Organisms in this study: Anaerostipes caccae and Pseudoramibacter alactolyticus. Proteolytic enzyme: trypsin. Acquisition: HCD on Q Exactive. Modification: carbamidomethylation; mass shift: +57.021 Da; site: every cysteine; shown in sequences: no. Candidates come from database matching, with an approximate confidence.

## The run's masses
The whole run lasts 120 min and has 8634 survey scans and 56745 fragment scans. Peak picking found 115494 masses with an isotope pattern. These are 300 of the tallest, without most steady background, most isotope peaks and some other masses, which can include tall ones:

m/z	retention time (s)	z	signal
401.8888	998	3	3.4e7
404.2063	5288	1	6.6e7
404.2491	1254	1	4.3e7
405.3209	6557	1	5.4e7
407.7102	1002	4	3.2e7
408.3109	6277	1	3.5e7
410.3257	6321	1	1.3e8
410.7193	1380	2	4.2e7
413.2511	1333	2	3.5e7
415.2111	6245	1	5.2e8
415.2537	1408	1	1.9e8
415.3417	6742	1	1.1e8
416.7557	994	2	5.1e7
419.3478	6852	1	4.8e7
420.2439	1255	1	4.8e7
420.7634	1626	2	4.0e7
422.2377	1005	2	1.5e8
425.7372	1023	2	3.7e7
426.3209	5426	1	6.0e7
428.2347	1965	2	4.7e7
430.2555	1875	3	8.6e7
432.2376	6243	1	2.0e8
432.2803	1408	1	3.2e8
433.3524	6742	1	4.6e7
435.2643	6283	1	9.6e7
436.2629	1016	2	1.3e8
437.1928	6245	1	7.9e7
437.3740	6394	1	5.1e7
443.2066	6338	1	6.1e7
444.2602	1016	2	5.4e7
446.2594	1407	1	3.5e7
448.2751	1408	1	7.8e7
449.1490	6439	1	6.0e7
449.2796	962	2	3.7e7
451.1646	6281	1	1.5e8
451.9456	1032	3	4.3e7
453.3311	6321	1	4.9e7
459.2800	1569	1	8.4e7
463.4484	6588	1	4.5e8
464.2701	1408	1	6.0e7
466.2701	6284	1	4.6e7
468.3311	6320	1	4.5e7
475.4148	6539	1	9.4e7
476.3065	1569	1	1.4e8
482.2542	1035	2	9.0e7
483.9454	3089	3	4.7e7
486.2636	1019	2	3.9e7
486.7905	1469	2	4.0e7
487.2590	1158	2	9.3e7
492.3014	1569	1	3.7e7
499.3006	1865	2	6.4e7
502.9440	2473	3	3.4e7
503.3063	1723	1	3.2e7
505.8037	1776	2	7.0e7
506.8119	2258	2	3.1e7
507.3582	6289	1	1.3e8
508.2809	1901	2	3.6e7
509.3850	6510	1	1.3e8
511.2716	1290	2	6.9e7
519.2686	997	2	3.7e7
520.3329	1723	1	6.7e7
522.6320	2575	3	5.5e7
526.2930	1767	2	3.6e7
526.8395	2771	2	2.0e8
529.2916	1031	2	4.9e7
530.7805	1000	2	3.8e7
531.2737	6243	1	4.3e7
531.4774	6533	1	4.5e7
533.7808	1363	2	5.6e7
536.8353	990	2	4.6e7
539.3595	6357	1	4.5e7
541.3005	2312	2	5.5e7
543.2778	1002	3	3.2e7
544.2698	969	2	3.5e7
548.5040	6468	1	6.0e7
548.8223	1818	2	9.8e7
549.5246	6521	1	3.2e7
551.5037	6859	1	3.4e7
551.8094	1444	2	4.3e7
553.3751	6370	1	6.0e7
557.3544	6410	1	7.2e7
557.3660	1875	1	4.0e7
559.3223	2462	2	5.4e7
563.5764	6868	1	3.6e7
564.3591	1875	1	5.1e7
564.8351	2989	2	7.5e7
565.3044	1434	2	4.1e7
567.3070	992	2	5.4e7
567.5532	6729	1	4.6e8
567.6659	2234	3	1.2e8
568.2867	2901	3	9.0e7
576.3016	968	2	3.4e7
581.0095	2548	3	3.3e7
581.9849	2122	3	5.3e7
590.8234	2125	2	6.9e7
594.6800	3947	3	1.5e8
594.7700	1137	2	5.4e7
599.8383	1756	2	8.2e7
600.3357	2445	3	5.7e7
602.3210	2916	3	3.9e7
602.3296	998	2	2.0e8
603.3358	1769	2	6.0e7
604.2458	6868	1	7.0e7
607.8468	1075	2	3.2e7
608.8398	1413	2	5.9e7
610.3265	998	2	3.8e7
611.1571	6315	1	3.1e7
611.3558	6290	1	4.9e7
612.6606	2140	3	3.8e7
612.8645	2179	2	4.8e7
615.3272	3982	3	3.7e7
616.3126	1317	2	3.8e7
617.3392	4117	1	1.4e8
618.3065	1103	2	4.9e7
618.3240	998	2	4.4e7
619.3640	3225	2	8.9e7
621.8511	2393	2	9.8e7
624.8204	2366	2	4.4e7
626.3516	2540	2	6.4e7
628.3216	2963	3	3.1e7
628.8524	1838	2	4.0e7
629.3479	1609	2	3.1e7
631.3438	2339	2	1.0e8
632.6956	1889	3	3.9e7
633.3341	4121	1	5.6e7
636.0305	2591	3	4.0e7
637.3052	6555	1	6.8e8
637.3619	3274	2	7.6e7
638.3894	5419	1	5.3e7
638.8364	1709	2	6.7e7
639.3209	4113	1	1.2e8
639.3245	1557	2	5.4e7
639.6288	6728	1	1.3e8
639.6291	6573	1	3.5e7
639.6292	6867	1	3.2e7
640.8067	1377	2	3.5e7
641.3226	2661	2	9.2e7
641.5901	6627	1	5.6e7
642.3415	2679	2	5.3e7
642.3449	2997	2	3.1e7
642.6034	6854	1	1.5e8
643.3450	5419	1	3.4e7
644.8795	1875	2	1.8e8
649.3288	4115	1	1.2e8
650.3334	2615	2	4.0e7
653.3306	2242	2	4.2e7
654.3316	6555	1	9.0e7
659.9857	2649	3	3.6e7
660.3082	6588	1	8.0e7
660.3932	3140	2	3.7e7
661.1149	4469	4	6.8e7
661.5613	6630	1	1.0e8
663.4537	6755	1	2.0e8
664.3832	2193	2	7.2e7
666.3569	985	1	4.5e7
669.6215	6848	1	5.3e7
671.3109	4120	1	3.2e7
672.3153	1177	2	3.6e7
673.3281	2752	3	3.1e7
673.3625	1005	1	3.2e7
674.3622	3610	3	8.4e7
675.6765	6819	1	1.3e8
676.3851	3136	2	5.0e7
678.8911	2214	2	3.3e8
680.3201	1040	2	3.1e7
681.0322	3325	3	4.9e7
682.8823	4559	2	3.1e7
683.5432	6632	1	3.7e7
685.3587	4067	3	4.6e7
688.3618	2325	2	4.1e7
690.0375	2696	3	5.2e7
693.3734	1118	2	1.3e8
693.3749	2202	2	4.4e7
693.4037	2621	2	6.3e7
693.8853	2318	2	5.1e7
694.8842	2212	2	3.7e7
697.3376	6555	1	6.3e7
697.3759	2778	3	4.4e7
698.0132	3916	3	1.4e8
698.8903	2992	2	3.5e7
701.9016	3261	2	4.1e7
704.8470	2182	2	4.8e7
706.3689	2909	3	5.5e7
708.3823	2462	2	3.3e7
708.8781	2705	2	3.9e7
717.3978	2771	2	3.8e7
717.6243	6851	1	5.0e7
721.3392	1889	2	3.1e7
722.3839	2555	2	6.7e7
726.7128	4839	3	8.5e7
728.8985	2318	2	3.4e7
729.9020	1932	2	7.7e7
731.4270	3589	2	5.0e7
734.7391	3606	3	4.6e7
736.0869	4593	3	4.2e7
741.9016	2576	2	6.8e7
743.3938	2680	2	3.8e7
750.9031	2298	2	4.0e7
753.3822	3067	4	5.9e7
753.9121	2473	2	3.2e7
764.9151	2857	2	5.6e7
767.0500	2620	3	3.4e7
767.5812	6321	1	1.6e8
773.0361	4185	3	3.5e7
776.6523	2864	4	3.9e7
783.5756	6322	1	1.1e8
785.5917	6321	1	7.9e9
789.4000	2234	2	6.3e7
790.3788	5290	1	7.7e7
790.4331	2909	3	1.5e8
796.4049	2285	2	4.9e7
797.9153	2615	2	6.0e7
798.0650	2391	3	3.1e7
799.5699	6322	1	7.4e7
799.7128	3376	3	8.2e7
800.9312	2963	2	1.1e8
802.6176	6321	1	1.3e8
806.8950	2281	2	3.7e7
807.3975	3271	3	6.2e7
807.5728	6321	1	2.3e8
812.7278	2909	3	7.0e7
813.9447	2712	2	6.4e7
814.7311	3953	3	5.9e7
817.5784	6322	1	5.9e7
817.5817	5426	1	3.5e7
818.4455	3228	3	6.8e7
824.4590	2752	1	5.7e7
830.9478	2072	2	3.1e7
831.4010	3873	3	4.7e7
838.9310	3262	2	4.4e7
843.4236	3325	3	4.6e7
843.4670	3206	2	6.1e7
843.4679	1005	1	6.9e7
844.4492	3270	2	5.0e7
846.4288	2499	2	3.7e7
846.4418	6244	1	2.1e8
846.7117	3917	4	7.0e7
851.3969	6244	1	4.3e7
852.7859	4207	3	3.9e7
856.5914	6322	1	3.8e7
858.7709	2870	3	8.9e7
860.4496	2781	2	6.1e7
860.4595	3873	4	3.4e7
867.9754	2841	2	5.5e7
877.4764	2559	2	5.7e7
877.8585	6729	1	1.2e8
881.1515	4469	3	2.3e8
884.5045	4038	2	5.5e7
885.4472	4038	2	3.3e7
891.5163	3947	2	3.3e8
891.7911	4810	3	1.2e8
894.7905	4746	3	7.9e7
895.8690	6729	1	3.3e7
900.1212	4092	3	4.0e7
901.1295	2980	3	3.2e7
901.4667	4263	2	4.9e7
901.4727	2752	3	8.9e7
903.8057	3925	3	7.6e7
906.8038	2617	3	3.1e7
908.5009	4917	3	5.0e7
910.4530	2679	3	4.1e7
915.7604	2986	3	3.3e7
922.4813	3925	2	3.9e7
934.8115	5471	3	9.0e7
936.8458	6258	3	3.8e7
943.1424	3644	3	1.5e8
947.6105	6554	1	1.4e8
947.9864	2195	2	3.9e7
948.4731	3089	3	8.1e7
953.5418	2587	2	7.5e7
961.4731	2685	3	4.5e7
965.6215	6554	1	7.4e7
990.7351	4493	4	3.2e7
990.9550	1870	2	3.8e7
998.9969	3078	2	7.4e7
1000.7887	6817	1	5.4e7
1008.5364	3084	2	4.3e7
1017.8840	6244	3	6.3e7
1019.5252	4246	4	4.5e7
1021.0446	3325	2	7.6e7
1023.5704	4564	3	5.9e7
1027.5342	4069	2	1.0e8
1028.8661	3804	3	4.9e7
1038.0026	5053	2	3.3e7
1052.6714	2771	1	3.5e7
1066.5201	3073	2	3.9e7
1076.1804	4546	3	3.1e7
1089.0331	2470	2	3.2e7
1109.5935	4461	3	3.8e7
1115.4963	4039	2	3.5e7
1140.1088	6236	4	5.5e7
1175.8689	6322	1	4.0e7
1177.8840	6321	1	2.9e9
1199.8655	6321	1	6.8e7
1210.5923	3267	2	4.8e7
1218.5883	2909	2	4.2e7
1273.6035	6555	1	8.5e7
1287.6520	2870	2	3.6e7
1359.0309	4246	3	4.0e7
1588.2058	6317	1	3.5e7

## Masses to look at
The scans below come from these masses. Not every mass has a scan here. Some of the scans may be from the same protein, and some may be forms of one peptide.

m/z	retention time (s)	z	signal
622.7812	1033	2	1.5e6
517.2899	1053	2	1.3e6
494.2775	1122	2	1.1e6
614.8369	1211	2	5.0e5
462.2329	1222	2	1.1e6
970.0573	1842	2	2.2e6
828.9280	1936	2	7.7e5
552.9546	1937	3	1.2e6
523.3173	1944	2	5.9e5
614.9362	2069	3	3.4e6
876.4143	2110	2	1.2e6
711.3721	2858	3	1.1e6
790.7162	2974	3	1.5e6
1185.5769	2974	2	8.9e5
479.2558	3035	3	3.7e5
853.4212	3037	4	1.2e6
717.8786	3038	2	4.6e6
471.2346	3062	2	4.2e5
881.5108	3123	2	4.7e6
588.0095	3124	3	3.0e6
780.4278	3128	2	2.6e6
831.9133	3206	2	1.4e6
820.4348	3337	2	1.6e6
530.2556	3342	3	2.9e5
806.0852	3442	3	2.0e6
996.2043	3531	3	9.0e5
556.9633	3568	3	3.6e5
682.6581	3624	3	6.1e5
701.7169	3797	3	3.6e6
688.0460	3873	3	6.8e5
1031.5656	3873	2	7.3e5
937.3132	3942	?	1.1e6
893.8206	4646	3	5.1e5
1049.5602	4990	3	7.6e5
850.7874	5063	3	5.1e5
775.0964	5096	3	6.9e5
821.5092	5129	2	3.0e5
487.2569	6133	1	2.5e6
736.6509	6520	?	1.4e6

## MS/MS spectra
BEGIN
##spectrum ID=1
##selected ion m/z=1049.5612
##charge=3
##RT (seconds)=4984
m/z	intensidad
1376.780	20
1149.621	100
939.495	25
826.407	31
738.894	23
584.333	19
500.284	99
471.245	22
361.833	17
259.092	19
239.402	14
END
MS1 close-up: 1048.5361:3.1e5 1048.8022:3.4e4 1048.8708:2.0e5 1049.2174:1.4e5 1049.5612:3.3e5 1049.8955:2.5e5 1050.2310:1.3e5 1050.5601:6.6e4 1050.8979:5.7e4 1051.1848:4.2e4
Assignment: VIEELGNTVSLEDLEELIPLIYYPQQK via the M+1 peak - 60%
Peak labels:
- 259.09: internal-EE
- 471.25: b4
- 500.28: y4
- 584.33: b5
- 826.41: y6
- 939.50: y7
- 1149.62: y9

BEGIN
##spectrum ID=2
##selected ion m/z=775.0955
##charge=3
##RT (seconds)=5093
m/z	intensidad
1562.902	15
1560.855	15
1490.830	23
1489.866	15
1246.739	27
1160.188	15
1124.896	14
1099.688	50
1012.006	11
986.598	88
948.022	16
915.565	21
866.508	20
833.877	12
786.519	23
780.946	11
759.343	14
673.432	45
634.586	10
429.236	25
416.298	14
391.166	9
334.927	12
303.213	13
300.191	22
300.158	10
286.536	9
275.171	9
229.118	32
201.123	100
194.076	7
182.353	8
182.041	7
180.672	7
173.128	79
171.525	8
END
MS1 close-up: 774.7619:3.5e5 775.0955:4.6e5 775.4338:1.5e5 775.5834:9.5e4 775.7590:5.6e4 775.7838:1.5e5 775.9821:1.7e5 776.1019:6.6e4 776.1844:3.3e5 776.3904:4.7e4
Assignment: SIVEYGLADQFIAEIASVIKR via the M+1 peak - 98%
Peak labels:
- 173.13: a2
- 201.12: b2
- 229.12: internal-VE
- 300.16: internal-LAD
- 300.19: b3
- 303.21: y2
- 416.30: y3
- 429.24: b4
- 673.43: y6
- 780.95: y14(2+)
- 786.52: y7
- 915.57: y8
- 986.60: y9
- 1099.69: y10
- 1246.74: y11
- 1489.87: y13
- 1560.86: y14

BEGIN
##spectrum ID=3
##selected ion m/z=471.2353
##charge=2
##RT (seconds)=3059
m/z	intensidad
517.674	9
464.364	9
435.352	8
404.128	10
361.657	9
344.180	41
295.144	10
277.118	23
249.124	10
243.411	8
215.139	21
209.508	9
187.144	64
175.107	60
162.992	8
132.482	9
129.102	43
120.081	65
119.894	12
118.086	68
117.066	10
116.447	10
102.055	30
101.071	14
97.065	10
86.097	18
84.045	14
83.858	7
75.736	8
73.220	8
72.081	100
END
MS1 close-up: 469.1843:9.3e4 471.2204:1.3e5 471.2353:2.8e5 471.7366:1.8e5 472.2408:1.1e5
Assignment: TIEFFEGV - 95%
Peak labels:
- 72.08: immonium V
- 84.05: immonium E-H2O
- 86.10: immonium L/I
- 102.06: immonium E
- 118.09: y1
- 120.08: immonium F
- 175.11: y2
- 187.14: a2
- 215.14: b2
- 249.12: internal-EF-CO
- 277.12: internal-EF
- 295.14: internal-FF
- 344.18: b3

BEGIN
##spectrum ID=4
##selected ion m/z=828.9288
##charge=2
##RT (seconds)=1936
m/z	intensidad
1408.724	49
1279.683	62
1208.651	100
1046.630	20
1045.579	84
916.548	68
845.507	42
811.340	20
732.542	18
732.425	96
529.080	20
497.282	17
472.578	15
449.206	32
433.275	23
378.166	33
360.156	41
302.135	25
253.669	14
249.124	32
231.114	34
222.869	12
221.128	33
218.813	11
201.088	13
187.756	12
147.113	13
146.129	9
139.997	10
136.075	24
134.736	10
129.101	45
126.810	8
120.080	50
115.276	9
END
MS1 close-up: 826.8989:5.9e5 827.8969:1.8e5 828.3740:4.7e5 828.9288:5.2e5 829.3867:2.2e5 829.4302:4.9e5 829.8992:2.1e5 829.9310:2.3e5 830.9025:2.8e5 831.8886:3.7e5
Assignment: FTEAYEALGLETGKK - 99%
Peak labels:
- 120.08: immonium F
- 129.10: y1-H2O
- 136.08: immonium Y
- 147.11: y1
- 201.09: internal-EA
- 221.13: a2
- 231.11: b2-H2O
- 249.12: b2
- 302.14: internal-TEA
- 360.16: b3-H2O
- 378.17: b3
- 433.28: y4
- 449.21: b4
- 732.43: y7
- 845.51: y8
- 916.55: y9
- 1045.58: y10
- 1208.65: y11
- 1279.68: y12
- 1408.72: y13

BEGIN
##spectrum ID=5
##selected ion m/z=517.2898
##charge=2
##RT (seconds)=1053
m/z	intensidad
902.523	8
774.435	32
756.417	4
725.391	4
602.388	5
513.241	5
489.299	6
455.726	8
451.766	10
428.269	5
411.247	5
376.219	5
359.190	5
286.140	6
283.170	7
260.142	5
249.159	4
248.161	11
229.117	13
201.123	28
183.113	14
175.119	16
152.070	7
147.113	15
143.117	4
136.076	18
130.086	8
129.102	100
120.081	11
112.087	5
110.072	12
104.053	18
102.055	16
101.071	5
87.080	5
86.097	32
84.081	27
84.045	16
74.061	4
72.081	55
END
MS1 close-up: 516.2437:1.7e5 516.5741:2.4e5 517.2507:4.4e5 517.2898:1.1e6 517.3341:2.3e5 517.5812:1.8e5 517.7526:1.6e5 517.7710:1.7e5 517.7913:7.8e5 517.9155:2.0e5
Assignment: MKGDILQTK - 99%
Peak labels:
- 74.06: immonium T
- 84.05: immonium Q-NH3
- 84.08: immonium K-NH3
- 86.10: immonium L/I
- 101.07: immonium Q
- 104.05: immonium M
- 129.10: y1-H2O
- 130.09: y1-NH3
- 147.11: y1
- 248.16: y2
- 260.14: b2
- 286.14: internal-GDI
- 359.19: y3-NH3
- 376.22: y3
- 451.77: y8(2+)
- 489.30: y4
- 602.39: y5
- 774.44: y7
- 902.52: y8

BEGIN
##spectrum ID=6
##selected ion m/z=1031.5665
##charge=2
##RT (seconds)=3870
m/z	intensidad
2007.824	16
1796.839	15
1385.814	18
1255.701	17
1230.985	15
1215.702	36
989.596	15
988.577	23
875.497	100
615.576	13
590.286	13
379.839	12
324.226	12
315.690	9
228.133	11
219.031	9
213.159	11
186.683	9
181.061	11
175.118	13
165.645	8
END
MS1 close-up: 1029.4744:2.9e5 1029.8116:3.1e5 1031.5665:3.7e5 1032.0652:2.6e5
Assignment: VLEN(deam)GYGINLLPLATFAQK - 90%
Peak labels:
- 213.16: b2
- 228.13: internal-IN
- 324.23: internal-LLP
- 875.50: y8
- 988.58: y9
- 1215.70: y11
- 1385.81: y13

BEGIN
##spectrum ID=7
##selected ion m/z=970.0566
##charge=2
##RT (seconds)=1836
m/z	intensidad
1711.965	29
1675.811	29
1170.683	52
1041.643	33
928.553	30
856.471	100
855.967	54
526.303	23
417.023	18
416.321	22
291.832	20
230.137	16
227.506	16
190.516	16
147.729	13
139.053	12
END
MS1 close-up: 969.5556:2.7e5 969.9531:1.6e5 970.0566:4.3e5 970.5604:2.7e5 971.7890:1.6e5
Assignment: ANPNNKKEIGSGIPGTVLK via the M+2 peak - 55%
Peak labels:
- 928.55: y10
- 1041.64: y11
- 1170.68: y12

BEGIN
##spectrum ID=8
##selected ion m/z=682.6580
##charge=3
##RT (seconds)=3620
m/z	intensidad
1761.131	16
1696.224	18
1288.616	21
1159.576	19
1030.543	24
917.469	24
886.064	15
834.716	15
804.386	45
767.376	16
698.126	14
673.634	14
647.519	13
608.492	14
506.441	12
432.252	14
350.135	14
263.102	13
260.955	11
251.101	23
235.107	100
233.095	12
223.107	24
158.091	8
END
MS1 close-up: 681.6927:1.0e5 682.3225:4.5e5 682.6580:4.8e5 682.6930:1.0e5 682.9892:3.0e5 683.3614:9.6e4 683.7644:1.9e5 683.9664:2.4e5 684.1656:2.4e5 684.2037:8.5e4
Assignment: DFSYIMEELIQEDEKR via the M+1 peak - 99%
Peak labels:
- 158.09: y1-NH3
- 223.11: internal-SY-CO
- 235.11: a2
- 251.10: internal-SY
- 263.10: b2
- 350.14: b3
- 432.25: y3
- 804.39: y6
- 917.47: y7
- 1030.54: y8
- 1159.58: y9
- 1288.62: y10

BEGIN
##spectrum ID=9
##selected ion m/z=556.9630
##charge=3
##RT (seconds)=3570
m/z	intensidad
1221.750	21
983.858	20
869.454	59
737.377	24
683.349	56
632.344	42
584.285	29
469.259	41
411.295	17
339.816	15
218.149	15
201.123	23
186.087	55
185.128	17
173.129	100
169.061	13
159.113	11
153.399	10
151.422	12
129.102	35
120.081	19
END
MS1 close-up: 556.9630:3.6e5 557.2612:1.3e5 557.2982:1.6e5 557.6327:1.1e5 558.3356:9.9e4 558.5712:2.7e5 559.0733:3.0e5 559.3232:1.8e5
Assignment: GKDLAFPASVVDFFR - 90%
Peak labels:
- 120.08: immonium F
- 469.26: y3
- 584.29: y4
- 632.34: b6
- 683.35: y5
- 869.45: y7

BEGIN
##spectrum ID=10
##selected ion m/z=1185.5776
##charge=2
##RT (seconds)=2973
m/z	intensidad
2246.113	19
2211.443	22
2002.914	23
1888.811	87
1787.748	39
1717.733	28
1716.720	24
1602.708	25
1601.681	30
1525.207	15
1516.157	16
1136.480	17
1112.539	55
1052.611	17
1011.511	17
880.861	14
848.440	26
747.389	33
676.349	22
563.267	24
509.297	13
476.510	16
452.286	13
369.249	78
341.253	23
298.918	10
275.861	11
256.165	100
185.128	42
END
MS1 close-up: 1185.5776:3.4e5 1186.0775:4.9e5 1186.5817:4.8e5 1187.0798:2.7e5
Assignment: AIALITADCDDVTYTALDEATK - 99%
Peak labels:
- 185.13: b2
- 256.17: b3
- 341.25: a4
- 369.25: b4
- 563.27: y5
- 676.35: y6
- 747.39: y7
- 848.44: y8
- 1011.51: y9
- 1112.54: y10
- 1601.68: y14
- 1716.72: y15
- 1717.73: y15+i
- 1787.75: y16
- 1888.81: y17

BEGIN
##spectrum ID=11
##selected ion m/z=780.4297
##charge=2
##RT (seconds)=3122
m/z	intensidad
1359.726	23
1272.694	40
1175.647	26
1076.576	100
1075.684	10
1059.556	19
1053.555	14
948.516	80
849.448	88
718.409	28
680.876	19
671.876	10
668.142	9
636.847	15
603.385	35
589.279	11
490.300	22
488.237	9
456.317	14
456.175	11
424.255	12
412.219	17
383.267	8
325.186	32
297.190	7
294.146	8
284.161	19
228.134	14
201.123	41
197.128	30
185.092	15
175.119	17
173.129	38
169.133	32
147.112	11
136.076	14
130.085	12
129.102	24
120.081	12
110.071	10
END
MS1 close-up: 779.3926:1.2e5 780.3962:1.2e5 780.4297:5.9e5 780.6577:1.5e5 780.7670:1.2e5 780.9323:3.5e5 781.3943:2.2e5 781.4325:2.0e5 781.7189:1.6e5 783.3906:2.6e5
Assignment: SLSPVQVMDLTITR - 99%
Peak labels:
- 169.13: internal-PV-CO
- 173.13: a2
- 175.12: y1
- 185.09: internal-SP
- 197.13: internal-PV
- 201.12: b2
- 228.13: internal-VQ
- 284.16: internal-SPV
- 325.19: internal-PVQ
- 412.22: internal-SPVQ
- 424.26: internal-PVQV
- 490.30: y4
- 603.39: y5
- 636.85: y11(2+)
- 718.41: y6
- 849.45: y7
- 948.52: y8
- 1059.56: y9-NH3
- 1076.58: y9
- 1175.65: y10
- 1272.69: y11
- 1359.73: y12

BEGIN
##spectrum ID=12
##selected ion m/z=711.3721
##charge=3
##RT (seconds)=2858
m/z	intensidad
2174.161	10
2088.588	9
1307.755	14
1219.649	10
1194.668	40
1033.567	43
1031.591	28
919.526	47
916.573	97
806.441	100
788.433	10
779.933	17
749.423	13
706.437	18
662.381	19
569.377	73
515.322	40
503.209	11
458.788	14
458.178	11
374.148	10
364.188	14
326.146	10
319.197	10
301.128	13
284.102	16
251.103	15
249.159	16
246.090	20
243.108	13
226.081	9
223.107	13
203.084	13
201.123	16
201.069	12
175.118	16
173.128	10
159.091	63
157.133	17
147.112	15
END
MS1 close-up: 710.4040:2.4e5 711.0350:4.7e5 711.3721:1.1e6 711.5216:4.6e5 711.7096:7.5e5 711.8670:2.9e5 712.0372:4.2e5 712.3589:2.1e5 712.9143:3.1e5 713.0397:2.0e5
Assignment: MNQTVSYLYDPLHPAILR via the M+1 peak - 99%
Peak labels:
- 175.12: y1
- 246.09: b2
- 364.19: internal-SYL
- 374.15: b3
- 458.18: b4-NH3
- 458.79: y8(2+)
- 569.38: y5
- 706.44: y6
- 916.57: y8
- 1031.59: y9
- 1194.67: y10
- 1307.76: y11

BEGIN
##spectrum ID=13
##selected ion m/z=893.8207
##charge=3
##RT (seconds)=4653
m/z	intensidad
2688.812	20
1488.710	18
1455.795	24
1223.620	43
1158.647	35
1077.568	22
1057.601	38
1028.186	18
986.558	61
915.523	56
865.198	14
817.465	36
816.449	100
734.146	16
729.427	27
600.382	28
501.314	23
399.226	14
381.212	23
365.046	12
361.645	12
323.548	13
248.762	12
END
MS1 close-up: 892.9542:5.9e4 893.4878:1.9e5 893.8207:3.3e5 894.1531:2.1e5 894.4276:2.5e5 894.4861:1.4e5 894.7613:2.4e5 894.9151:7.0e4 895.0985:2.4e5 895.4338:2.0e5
Assignment: KYLELLSNDFPSITAAVSEVVNLR via the M+1 peak - 90%
Peak labels:
- 399.23: internal-PSIT
- 501.31: y4
- 600.38: y5
- 729.43: y6
- 816.45: y7
- 915.52: y8
- 986.56: y9
- 1057.60: y10
- 1158.65: y11
- 1223.62: b10
- 1455.80: y14

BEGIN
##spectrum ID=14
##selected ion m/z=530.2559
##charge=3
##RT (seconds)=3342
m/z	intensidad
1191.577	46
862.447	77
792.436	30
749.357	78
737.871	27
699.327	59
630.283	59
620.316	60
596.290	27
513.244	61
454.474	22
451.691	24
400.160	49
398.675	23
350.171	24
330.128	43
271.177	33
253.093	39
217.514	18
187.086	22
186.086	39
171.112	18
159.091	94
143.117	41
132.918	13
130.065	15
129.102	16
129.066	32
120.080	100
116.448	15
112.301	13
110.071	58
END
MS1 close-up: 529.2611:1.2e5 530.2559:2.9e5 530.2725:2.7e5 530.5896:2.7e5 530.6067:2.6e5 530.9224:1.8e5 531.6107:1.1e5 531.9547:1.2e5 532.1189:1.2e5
Assignment: HDFLWFLWCHK - 99%
Peak labels:
- 110.07: immonium H
- 120.08: immonium F
- 129.10: y1-H2O
- 159.09: immonium W
- 253.09: b2
- 350.17: b5(2+)
- 400.16: b3
- 513.24: b4
- 630.28: y4
- 699.33: b5

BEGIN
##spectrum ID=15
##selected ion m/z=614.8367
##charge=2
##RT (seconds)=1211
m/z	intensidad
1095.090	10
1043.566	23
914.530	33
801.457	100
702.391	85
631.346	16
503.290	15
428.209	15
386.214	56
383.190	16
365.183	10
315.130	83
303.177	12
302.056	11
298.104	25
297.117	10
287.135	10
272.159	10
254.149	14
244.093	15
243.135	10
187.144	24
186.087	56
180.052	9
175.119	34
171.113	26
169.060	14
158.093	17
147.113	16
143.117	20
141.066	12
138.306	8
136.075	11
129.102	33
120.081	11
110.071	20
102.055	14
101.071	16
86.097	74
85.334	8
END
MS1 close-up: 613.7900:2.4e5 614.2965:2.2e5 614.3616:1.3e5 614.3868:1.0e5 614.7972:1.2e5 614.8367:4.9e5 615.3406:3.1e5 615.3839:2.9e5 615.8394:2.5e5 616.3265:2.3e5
Assignment: ANEIVAQSIQR - 99%
Peak labels:
- 86.10: immonium L/I
- 101.07: immonium Q
- 102.06: immonium E
- 143.12: internal-VA-CO
- 158.09: a2
- 169.06: b2-NH3
- 171.11: internal-VA
- 175.12: y1
- 186.09: b2
- 243.14: internal-EI
- 244.09: internal-NE
- 287.14: a3
- 297.12: b3-H2O
- 298.10: b3-NH3
- 303.18: y2
- 315.13: b3
- 428.21: b4
- 503.29: y4
- 631.35: y5
- 702.39: y6
- 801.46: y7
- 914.53: y8
- 1043.57: y9

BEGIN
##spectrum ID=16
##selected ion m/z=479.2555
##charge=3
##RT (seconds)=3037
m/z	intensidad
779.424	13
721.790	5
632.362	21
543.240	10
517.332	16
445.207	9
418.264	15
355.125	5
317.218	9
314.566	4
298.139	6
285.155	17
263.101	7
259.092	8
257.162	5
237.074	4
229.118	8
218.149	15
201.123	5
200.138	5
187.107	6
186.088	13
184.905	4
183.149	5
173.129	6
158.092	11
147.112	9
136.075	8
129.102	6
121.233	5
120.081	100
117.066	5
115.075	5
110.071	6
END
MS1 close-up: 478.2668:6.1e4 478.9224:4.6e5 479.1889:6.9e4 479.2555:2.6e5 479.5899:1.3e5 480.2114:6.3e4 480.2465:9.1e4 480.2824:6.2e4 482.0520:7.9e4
Assignment: NAVEEIFDVTVAK via the M+1 peak - 99%
Peak labels:
- 120.08: immonium F
- 129.10: y1-H2O
- 147.11: y1
- 158.09: a2
- 186.09: b2
- 200.14: y2-H2O
- 201.12: y2-NH3
- 218.15: y2
- 229.12: internal-VE
- 257.16: a3
- 259.09: internal-EE
- 263.10: internal-FD
- 285.16: b3
- 317.22: y3
- 418.26: y4
- 517.33: y5
- 543.24: b5
- 632.36: y6
- 779.42: y7

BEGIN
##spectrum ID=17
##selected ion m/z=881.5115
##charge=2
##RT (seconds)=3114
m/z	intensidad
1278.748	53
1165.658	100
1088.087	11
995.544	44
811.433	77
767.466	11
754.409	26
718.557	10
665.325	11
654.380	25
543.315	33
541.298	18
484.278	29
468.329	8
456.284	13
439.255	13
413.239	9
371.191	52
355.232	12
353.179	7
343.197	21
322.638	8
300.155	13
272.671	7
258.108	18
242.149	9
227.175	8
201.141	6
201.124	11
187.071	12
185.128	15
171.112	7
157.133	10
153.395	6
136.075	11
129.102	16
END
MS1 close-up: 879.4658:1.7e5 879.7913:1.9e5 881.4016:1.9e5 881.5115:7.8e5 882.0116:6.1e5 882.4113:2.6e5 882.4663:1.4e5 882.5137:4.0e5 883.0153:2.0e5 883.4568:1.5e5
Assignment: LAGEIIGILAGPNPAEVK - 99%
Peak labels:
- 129.10: y1-H2O
- 157.13: a2
- 171.11: internal-IG
- 185.13: b2
- 187.07: internal-GE
- 227.18: internal-II
- 242.15: b3
- 258.11: internal-AGE
- 300.16: internal-GEI
- 343.20: a4
- 353.18: b4-H2O
- 355.23: internal-GILA
- 371.19: b4
- 413.24: internal-GEII
- 456.28: a5
- 484.28: b5
- 543.32: y5
- 654.38: b7
- 754.41: y7
- 767.47: b8
- 811.43: y8
- 995.54: y10
- 1165.66: y12
- 1278.75: y13

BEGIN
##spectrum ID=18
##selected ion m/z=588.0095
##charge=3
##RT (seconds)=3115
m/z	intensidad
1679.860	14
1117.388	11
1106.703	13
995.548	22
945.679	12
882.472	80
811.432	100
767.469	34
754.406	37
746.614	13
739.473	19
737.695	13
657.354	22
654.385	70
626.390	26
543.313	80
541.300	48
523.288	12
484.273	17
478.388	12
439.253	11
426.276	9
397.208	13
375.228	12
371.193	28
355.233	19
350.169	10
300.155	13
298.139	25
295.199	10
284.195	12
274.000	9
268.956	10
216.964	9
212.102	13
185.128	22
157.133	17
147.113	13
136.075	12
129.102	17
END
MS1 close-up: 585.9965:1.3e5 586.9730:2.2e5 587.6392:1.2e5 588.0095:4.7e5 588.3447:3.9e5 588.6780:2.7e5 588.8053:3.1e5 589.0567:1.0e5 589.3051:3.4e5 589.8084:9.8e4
Same neutral mass as scan 17, at another charge and at about the same time. Recurring here: scan 17's b4, b5, b7, b8, y5, y7, y8 and y10.
Assignment: LAGEIIGILAGPNPAEVK - 98%
Peak labels:
- 129.10: y1-H2O
- 147.11: y1
- 157.13: a2
- 185.13: b2
- 212.10: internal-PN
- 284.20: internal-IIG
- 298.14: internal-PAE
- 300.16: internal-GEI
- 355.23: internal-GILA
- 371.19: b4
- 375.23: y3
- 397.21: y8-H2O(2+)
- 484.27: b5
- 543.31: y5
- 626.39: a7
- 654.39: b7
- 657.35: y6
- 739.47: a8
- 754.41: y7
- 767.47: b8
- 811.43: y8
- 882.47: y9
- 995.55: y10

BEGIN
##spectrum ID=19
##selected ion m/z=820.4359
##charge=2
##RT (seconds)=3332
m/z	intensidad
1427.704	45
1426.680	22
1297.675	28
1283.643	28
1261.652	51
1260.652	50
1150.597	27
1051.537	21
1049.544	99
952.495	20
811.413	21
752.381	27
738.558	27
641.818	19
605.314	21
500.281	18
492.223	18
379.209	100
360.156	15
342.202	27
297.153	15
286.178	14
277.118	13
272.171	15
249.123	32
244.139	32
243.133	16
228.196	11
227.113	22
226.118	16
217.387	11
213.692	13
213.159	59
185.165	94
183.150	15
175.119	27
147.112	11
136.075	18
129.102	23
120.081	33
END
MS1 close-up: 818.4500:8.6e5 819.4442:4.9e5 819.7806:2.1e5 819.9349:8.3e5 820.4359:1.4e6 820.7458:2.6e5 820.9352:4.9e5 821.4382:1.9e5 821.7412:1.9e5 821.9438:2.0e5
Assignment: VIEFTPSLFLSEEK via the M+1 peak - 99%
Peak labels:
- 120.08: immonium F
- 129.10: y1-H2O
- 147.11: y1
- 185.17: a2
- 213.16: b2
- 243.13: internal-IE
- 249.12: internal-FT
- 277.12: internal-EF
- 342.20: b3
- 605.31: y5
- 752.38: y6
- 811.41: prec-NH3(2+)
- 952.50: y8
- 1049.54: y9
- 1150.60: y10
- 1297.68: y11

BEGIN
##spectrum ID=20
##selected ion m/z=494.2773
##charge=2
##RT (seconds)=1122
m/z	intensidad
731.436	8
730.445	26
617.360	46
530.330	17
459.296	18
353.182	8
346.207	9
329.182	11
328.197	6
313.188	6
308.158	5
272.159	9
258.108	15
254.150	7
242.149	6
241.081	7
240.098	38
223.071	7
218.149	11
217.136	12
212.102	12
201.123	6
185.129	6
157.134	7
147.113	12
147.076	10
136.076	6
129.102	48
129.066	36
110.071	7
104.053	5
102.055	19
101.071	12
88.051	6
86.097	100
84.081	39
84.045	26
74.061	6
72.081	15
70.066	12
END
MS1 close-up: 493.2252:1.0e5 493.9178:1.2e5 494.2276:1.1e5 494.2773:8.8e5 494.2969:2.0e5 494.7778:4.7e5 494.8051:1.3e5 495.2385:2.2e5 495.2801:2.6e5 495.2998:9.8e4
Assignment: EQLSALQAK - 99%
Peak labels:
- 84.05: immonium E-H2O
- 84.08: immonium K-NH3
- 86.10: immonium L/I
- 101.07: immonium Q
- 102.06: a1
- 129.10: y1-H2O
- 147.11: y1
- 157.13: internal-AL-CO
- 185.13: internal-AL
- 201.12: y2-NH3
- 218.15: y2
- 240.10: b2-H2O
- 241.08: b2-NH3
- 242.15: internal-QL
- 254.15: internal-LSA-H2O
- 258.11: b2
- 272.16: internal-LSA
- 313.19: internal-ALQ
- 328.20: y3-H2O
- 329.18: y3-NH3
- 346.21: y3
- 353.18: b3-H2O
- 459.30: y4
- 530.33: y5
- 617.36: y6
- 730.45: y7

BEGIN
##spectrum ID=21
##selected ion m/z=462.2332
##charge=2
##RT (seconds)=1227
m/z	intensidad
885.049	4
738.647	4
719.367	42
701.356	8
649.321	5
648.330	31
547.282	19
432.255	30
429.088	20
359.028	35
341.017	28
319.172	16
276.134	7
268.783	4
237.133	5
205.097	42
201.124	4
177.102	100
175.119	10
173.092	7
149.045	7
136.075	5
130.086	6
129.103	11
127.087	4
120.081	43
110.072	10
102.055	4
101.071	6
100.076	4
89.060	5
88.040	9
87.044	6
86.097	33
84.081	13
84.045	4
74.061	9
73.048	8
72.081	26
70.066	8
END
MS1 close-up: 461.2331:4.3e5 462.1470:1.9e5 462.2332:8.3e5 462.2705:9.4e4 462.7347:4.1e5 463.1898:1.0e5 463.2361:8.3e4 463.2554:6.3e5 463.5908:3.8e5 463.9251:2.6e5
Assignment: GFATDIGSR - 99%
Peak labels:
- 74.06: immonium T
- 86.10: immonium L/I
- 88.04: immonium D
- 120.08: immonium F
- 173.09: internal-AT
- 175.12: y1
- 177.10: a2
- 205.10: b2
- 276.13: b3
- 319.17: y3
- 432.26: y4
- 547.28: y5
- 648.33: y6
- 701.36: y7-H2O
- 719.37: y7

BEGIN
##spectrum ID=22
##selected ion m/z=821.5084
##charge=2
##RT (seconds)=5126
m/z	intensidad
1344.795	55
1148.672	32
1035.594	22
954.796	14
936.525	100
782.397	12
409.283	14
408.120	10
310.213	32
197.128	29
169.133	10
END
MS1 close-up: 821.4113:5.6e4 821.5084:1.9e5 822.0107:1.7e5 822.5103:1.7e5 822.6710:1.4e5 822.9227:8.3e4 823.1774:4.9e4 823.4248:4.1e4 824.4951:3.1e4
Assignment: ALIPVLVPLFVSAFR - 90%
Peak labels:
- 169.13: internal-PV-CO
- 197.13: internal-PV
- 310.21: internal-IPV
- 409.28: internal-PVLV
- 936.53: y8
- 1035.59: y9
- 1148.67: y10
- 1344.80: y12

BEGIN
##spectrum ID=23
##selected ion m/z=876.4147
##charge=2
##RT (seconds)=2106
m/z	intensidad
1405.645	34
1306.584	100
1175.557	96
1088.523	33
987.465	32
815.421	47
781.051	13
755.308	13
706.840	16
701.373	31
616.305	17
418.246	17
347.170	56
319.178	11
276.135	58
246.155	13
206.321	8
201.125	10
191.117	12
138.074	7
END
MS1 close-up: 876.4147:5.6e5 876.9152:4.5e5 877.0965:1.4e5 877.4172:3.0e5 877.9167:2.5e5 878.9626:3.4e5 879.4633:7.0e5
Assignment: AFGAVMSTGDNPCGIVR - 99%
Peak labels:
- 191.12: a2
- 276.14: b3
- 319.18: a4
- 347.17: b4
- 701.37: y6
- 815.42: y7
- 987.47: y9
- 1088.52: y10
- 1175.56: y11
- 1306.58: y12
- 1405.65: y13

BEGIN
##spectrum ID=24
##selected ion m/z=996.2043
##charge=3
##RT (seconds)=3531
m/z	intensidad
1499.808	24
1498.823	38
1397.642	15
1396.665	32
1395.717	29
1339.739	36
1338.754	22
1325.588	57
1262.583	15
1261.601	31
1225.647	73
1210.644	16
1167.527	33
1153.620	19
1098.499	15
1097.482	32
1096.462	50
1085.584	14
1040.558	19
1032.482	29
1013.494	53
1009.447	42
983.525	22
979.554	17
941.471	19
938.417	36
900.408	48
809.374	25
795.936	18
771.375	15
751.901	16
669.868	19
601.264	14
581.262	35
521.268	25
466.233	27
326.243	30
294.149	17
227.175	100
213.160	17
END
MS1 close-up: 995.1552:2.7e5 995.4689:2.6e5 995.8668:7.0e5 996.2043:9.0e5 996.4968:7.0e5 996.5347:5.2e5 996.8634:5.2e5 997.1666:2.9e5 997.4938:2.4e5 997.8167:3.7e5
Assignment: LIVFEHDSVLGNAPSWQLFDKVTIEK via the M+1 peak - 90%
Peak labels:
- 227.18: b2
- 326.24: b3
- 795.94: y13(2+)
- 941.47: b8
- 979.55: y8
- 1153.62: b10
- 1210.64: b11
- 1395.72: b13

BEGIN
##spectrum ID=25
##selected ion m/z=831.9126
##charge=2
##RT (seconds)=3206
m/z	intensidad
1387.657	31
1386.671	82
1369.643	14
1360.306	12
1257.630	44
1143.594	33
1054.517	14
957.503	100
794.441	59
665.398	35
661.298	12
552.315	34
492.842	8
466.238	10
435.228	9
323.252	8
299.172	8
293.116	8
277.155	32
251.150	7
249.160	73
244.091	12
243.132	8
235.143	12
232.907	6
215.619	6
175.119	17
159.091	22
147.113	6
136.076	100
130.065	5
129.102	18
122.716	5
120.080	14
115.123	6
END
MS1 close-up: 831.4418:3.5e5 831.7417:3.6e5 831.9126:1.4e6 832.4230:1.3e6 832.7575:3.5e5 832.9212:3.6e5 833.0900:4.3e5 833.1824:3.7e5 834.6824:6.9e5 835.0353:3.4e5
Assignment: YLENWYELTIYR - 99%
Peak labels:
- 136.08: immonium Y
- 159.09: immonium W
- 175.12: y1
- 243.13: internal-LE
- 244.09: internal-EN
- 249.16: a2
- 277.16: b2
- 293.12: internal-YE
- 552.32: y4
- 665.40: y5
- 794.44: y6
- 957.50: y7
- 1143.59: y8
- 1257.63: y9
- 1369.64: y10-NH3
- 1386.67: y10

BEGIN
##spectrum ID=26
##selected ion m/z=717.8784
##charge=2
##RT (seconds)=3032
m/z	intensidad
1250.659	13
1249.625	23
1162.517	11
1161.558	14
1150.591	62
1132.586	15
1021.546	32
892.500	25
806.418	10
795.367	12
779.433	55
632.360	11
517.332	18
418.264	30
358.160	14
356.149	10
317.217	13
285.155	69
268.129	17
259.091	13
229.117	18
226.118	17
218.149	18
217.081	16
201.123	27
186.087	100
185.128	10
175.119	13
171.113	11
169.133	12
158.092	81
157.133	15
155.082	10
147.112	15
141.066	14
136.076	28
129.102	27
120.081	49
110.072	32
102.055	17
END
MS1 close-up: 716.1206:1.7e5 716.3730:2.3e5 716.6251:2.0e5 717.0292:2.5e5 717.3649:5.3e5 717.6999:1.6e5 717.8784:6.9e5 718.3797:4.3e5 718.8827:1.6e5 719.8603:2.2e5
Assignment: NAVEEIFDVTVAK - 99%
Peak labels:
- 102.06: immonium E
- 120.08: immonium F
- 129.10: y1-H2O
- 147.11: y1
- 158.09: a2
- 171.11: internal-AV
- 186.09: b2
- 201.12: y2-NH3
- 218.15: y2
- 229.12: internal-VE
- 259.09: internal-EE
- 268.13: b3-NH3
- 285.16: b3
- 317.22: y3
- 358.16: internal-VEE
- 418.26: y4
- 517.33: y5
- 632.36: y6
- 779.43: y7
- 1021.55: y9
- 1132.59: y10-H2O
- 1150.59: y10

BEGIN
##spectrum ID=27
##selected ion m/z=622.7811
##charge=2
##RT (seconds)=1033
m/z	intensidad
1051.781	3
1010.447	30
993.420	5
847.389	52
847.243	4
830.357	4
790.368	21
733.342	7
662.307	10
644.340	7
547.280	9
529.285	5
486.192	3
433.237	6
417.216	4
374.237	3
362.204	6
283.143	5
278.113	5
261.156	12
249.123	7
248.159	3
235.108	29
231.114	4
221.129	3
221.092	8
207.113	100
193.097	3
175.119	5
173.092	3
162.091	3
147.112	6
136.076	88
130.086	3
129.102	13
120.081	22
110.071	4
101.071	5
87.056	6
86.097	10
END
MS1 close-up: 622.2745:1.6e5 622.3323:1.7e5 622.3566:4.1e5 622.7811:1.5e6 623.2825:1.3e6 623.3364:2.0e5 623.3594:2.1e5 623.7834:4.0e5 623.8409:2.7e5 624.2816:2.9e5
Assignment: SFYGGADNANTK - 99%
Peak labels:
- 87.06: immonium N
- 120.08: immonium F
- 129.10: y1-H2O
- 130.09: y1-NH3
- 136.08: immonium Y
- 147.11: y1
- 193.10: internal-YG-CO
- 207.11: a2
- 221.09: internal-YG
- 235.11: b2
- 248.16: y2
- 278.11: internal-YGG
- 362.20: y3
- 433.24: y4
- 547.28: y5
- 662.31: y6
- 733.34: y7
- 790.37: y8
- 830.36: y9-NH3
- 847.39: y9
- 993.42: y10-NH3
- 1010.45: y10

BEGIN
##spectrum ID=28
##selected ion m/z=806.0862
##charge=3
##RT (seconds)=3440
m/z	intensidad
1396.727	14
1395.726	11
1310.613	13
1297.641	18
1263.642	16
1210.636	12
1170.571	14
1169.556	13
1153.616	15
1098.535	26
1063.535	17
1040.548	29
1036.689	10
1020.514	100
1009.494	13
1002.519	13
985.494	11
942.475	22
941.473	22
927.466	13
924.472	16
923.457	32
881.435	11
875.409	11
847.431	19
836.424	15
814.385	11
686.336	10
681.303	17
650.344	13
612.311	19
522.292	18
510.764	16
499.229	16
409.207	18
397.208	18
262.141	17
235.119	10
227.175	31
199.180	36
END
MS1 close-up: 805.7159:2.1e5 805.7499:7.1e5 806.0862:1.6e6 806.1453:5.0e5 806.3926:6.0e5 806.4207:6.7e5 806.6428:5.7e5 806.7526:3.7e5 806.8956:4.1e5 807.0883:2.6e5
Assignment: LIVFEHDSVLGNAPSWQLFDK via the M+1 peak - 99%
Peak labels:
- 199.18: a2
- 227.18: b2
- 262.14: y2
- 409.21: y3
- 499.23: internal-PSWQ
- 510.76: y8(2+)
- 522.29: y4
- 612.31: internal-PSWQL
- 650.34: y5
- 836.42: y6
- 923.46: y7
- 941.47: b8
- 942.48: b8+i
- 1002.52: y8-H2O
- 1020.51: y8
- 1040.55: b9
- 1153.62: b10
- 1210.64: b11
- 1395.73: b13
- 1396.73: b13+i

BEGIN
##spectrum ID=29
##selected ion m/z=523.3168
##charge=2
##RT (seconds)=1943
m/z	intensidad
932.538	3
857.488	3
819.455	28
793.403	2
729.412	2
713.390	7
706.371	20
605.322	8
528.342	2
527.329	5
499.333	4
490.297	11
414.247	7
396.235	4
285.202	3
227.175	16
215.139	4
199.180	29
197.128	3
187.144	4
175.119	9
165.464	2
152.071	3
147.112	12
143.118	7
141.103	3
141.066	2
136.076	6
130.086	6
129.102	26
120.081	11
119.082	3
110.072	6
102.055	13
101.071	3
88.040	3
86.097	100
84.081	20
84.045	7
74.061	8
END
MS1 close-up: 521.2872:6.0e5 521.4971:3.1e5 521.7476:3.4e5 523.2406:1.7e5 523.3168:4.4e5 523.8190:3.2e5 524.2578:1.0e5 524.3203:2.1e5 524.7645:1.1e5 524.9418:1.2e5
Assignment: LLITDTTLR - 99%
Peak labels:
- 74.06: immonium T
- 86.10: immonium L/I
- 88.04: immonium D
- 175.12: y1
- 187.14: internal-IT-CO
- 197.13: internal-IT-H2O
- 199.18: a2
- 215.14: internal-IT
- 227.18: b2
- 490.30: y4
- 605.32: y5
- 706.37: y6
- 819.46: y7
- 932.54: y8

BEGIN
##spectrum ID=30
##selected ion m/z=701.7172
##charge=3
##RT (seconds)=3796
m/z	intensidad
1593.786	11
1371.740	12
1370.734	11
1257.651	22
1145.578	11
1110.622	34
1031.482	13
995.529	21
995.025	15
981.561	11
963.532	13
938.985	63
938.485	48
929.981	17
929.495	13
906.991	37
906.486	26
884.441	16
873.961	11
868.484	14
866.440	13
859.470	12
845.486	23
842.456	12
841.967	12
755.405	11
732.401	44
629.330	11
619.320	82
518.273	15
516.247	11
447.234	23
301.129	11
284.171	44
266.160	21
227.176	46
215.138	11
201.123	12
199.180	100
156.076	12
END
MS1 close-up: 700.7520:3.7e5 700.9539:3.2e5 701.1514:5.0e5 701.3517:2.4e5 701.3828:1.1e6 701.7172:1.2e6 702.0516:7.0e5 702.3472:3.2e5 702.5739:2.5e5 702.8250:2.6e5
Assignment: LLEQIRDLEM(ox)LITAYHK via the M+1 peak - 99%
Peak labels:
- 199.18: a2
- 215.14: internal-IT
- 227.18: b2
- 266.16: y2-H2O
- 284.17: y2
- 301.13: internal-YH
- 447.23: y3
- 518.27: y4
- 619.32: y5
- 629.33: b10(2+)
- 732.40: y6
- 841.97: y14-CH4SO(2+)
- 845.49: y7
- 868.48: b7
- 873.96: y14(2+)
- 906.49: y15-CH4SO(2+)
- 906.99: y15-CH4SO(2+)+i
- 929.98: y15-NH3(2+)
- 938.49: y15(2+)
- 938.99: y15(2+)+i
- 981.56: b8
- 995.03: y16(2+)
- 995.53: y16(2+)+i
- 1110.62: b9
- 1257.65: b10
- 1370.73: b11
- 1371.74: b11+i

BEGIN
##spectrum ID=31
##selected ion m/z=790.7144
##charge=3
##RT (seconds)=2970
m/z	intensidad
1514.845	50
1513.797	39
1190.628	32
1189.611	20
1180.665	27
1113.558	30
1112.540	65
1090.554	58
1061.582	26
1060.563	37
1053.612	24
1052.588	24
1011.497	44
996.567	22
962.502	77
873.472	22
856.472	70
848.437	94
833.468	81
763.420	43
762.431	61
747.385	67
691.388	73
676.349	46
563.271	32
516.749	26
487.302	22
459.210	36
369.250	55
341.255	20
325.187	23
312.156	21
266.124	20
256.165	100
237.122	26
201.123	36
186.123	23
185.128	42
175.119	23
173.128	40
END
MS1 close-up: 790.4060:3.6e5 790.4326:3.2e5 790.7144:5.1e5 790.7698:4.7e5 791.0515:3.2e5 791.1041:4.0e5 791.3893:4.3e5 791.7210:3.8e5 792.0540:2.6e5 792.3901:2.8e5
The same neutral mass as scan 10, at another charge and at about the same time. Recurring here: scan 10's b3, b4, y5, y6, y7, y8, y9 and y10.
Assignment: AIALITADCDDVTYTALDEATK - 90%
Peak labels:
- 185.13: b2
- 256.17: b3
- 341.26: a4
- 369.25: b4
- 563.27: y5
- 676.35: y6
- 747.39: y7
- 848.44: y8
- 1011.50: y9
- 1112.54: y10

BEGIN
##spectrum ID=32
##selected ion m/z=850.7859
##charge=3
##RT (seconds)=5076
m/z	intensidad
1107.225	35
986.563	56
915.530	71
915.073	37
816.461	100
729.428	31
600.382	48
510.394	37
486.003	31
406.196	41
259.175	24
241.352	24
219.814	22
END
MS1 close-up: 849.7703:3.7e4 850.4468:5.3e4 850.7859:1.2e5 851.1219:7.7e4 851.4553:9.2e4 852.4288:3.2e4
Assignment: YLELLSNDFPSITAAVSEVVNLR - 90%
Peak labels:
- 406.20: b3
- 600.38: y5
- 729.43: y6
- 816.46: y7
- 915.53: y8
- 986.56: y9

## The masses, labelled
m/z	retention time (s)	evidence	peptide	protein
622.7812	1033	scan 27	SFYGGADNANTK	BMC domain protein (E6MI99)
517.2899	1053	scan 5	MKGDILQTK	BMC domain protein (E6MI99)
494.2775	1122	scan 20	EQLSALQAK	ptsP
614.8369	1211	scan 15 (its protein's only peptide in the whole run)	ANEIVAQSIQR	rny (rests on one peptide)
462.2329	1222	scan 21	GFATDIGSR	ptsP
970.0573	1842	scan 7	ANPNNKKEIGSGIPGTVLK via the M+2 peak (uncertain)	pyc, if the peptide is right
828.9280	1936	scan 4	FTEAYEALGLETGKK	CRISPR-associated protein, Csd2 family (E6MI46)
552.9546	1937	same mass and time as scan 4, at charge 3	FTEAYEALGLETGKK	CRISPR-associated protein, Csd2 family (E6MI46)
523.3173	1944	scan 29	LLITDTTLR	pyc
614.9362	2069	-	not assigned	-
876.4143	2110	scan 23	AFGAVMSTGDNPCGIVR	CRISPR-associated protein, Csd2 family (E6MI46)
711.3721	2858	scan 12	MNQTVSYLYDPLHPAILR via the M+1 peak	ptsP
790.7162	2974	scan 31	AIALITADCDDVTYTALDEATK	BMC domain protein (E6MI99)
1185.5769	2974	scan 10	AIALITADCDDVTYTALDEATK	BMC domain protein (E6MI99)
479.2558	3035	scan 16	NAVEEIFDVTVAK via the M+1 peak	rplW
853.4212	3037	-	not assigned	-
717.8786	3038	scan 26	NAVEEIFDVTVAK	rplW
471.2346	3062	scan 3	TIEFFEGV	rplW
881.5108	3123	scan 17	LAGEIIGILAGPNPAEVK	BMC domain protein (E6MI99)
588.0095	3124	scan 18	LAGEIIGILAGPNPAEVK	BMC domain protein (E6MI99)
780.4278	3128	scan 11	SLSPVQVMDLTITR	CRISPR-associated protein, Csd2 family (E6MI46)
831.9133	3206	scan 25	YLENWYELTIYR	fbp
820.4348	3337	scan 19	VIEFTPSLFLSEEK via the M+1 peak	pyc
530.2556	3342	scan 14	HDFLWFLWCHK	fbp
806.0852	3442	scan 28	LIVFEHDSVLGNAPSWQLFDK via the M+1 peak	CRISPR-associated protein, Csd2 family (E6MI46)
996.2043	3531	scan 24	LIVFEHDSVLGNAPSWQLFDKVTIEK via the M+1 peak	CRISPR-associated protein, Csd2 family (E6MI46)
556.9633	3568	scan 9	GKDLAFPASVVDFFR	pyc
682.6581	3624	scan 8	DFSYIMEELIQEDEKR via the M+1 peak	fbp
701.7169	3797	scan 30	LLEQIRDLEM(ox)LITAYHK via the M+1 peak	fbp
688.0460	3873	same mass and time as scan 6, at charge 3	VLEN(deam)GYGINLLPLATFAQK	fbp
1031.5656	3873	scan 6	VLEN(deam)GYGINLLPLATFAQK	fbp
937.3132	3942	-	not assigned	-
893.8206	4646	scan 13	KYLELLSNDFPSITAAVSEVVNLR via the M+1 peak	fbp
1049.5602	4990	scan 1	VIEELGNTVSLEDLEELIPLIYYPQQK via the M+1 peak (uncertain)	fbp, if the peptide is right
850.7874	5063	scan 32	YLELLSNDFPSITAAVSEVVNLR	fbp
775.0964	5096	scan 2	SIVEYGLADQFIAEIASVIKR via the M+1 peak	fbp
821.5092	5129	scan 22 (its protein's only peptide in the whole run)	ALIPVLVPLFVSAFR	Cobalt transport protein (E6MHJ3) (rests on one peptide)
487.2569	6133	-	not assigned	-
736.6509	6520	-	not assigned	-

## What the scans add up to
- Scans 2, 6, 8, 13, 14, 25, 30 and 32: 8 peptides of Fructose-1,6-bisphosphatase class 3 (fbp, E6MHN4). These scans cover residues 14-37, 113-124, 148-163, 176-196, 265-283, 472-482 and 637-653 of its 662 residues. Scan 1 may belong here too.
- Scans 3, 16 and 26: 2 peptides of Large ribosomal subunit protein uL23 (rplW, E6MHM4). These scans cover residues 41-53 and 89-96 of its 96 residues.
- Scans 4, 11, 23, 24 and 28: 5 peptides of CRISPR-associated protein, Csd2 family (HMP0721_1579, E6MI46). These scans cover residues 78-92, 117-133, 143-156 and 233-258 of its 287 residues.
- Scans 5, 10, 17, 18, 27 and 31: 4 peptides of BMC domain protein (HMP0721_1632, E6MI99). These scans cover residues 1-9, 35-56 and 67-96 of its 216 residues.
- Scans 9, 19 and 29: 3 peptides of Pyruvate carboxylase (pyc, E6ME66). These scans cover residues 241-254, 531-539 and 900-914 of its 1145 residues. Scan 7 may belong here too.
- Scans 12, 20 and 21: 3 peptides of Phosphoenolpyruvate-protein phosphotransferase (ptsP, E6MJ15). These scans cover residues 51-59, 177-185 and 466-483 of its 578 residues.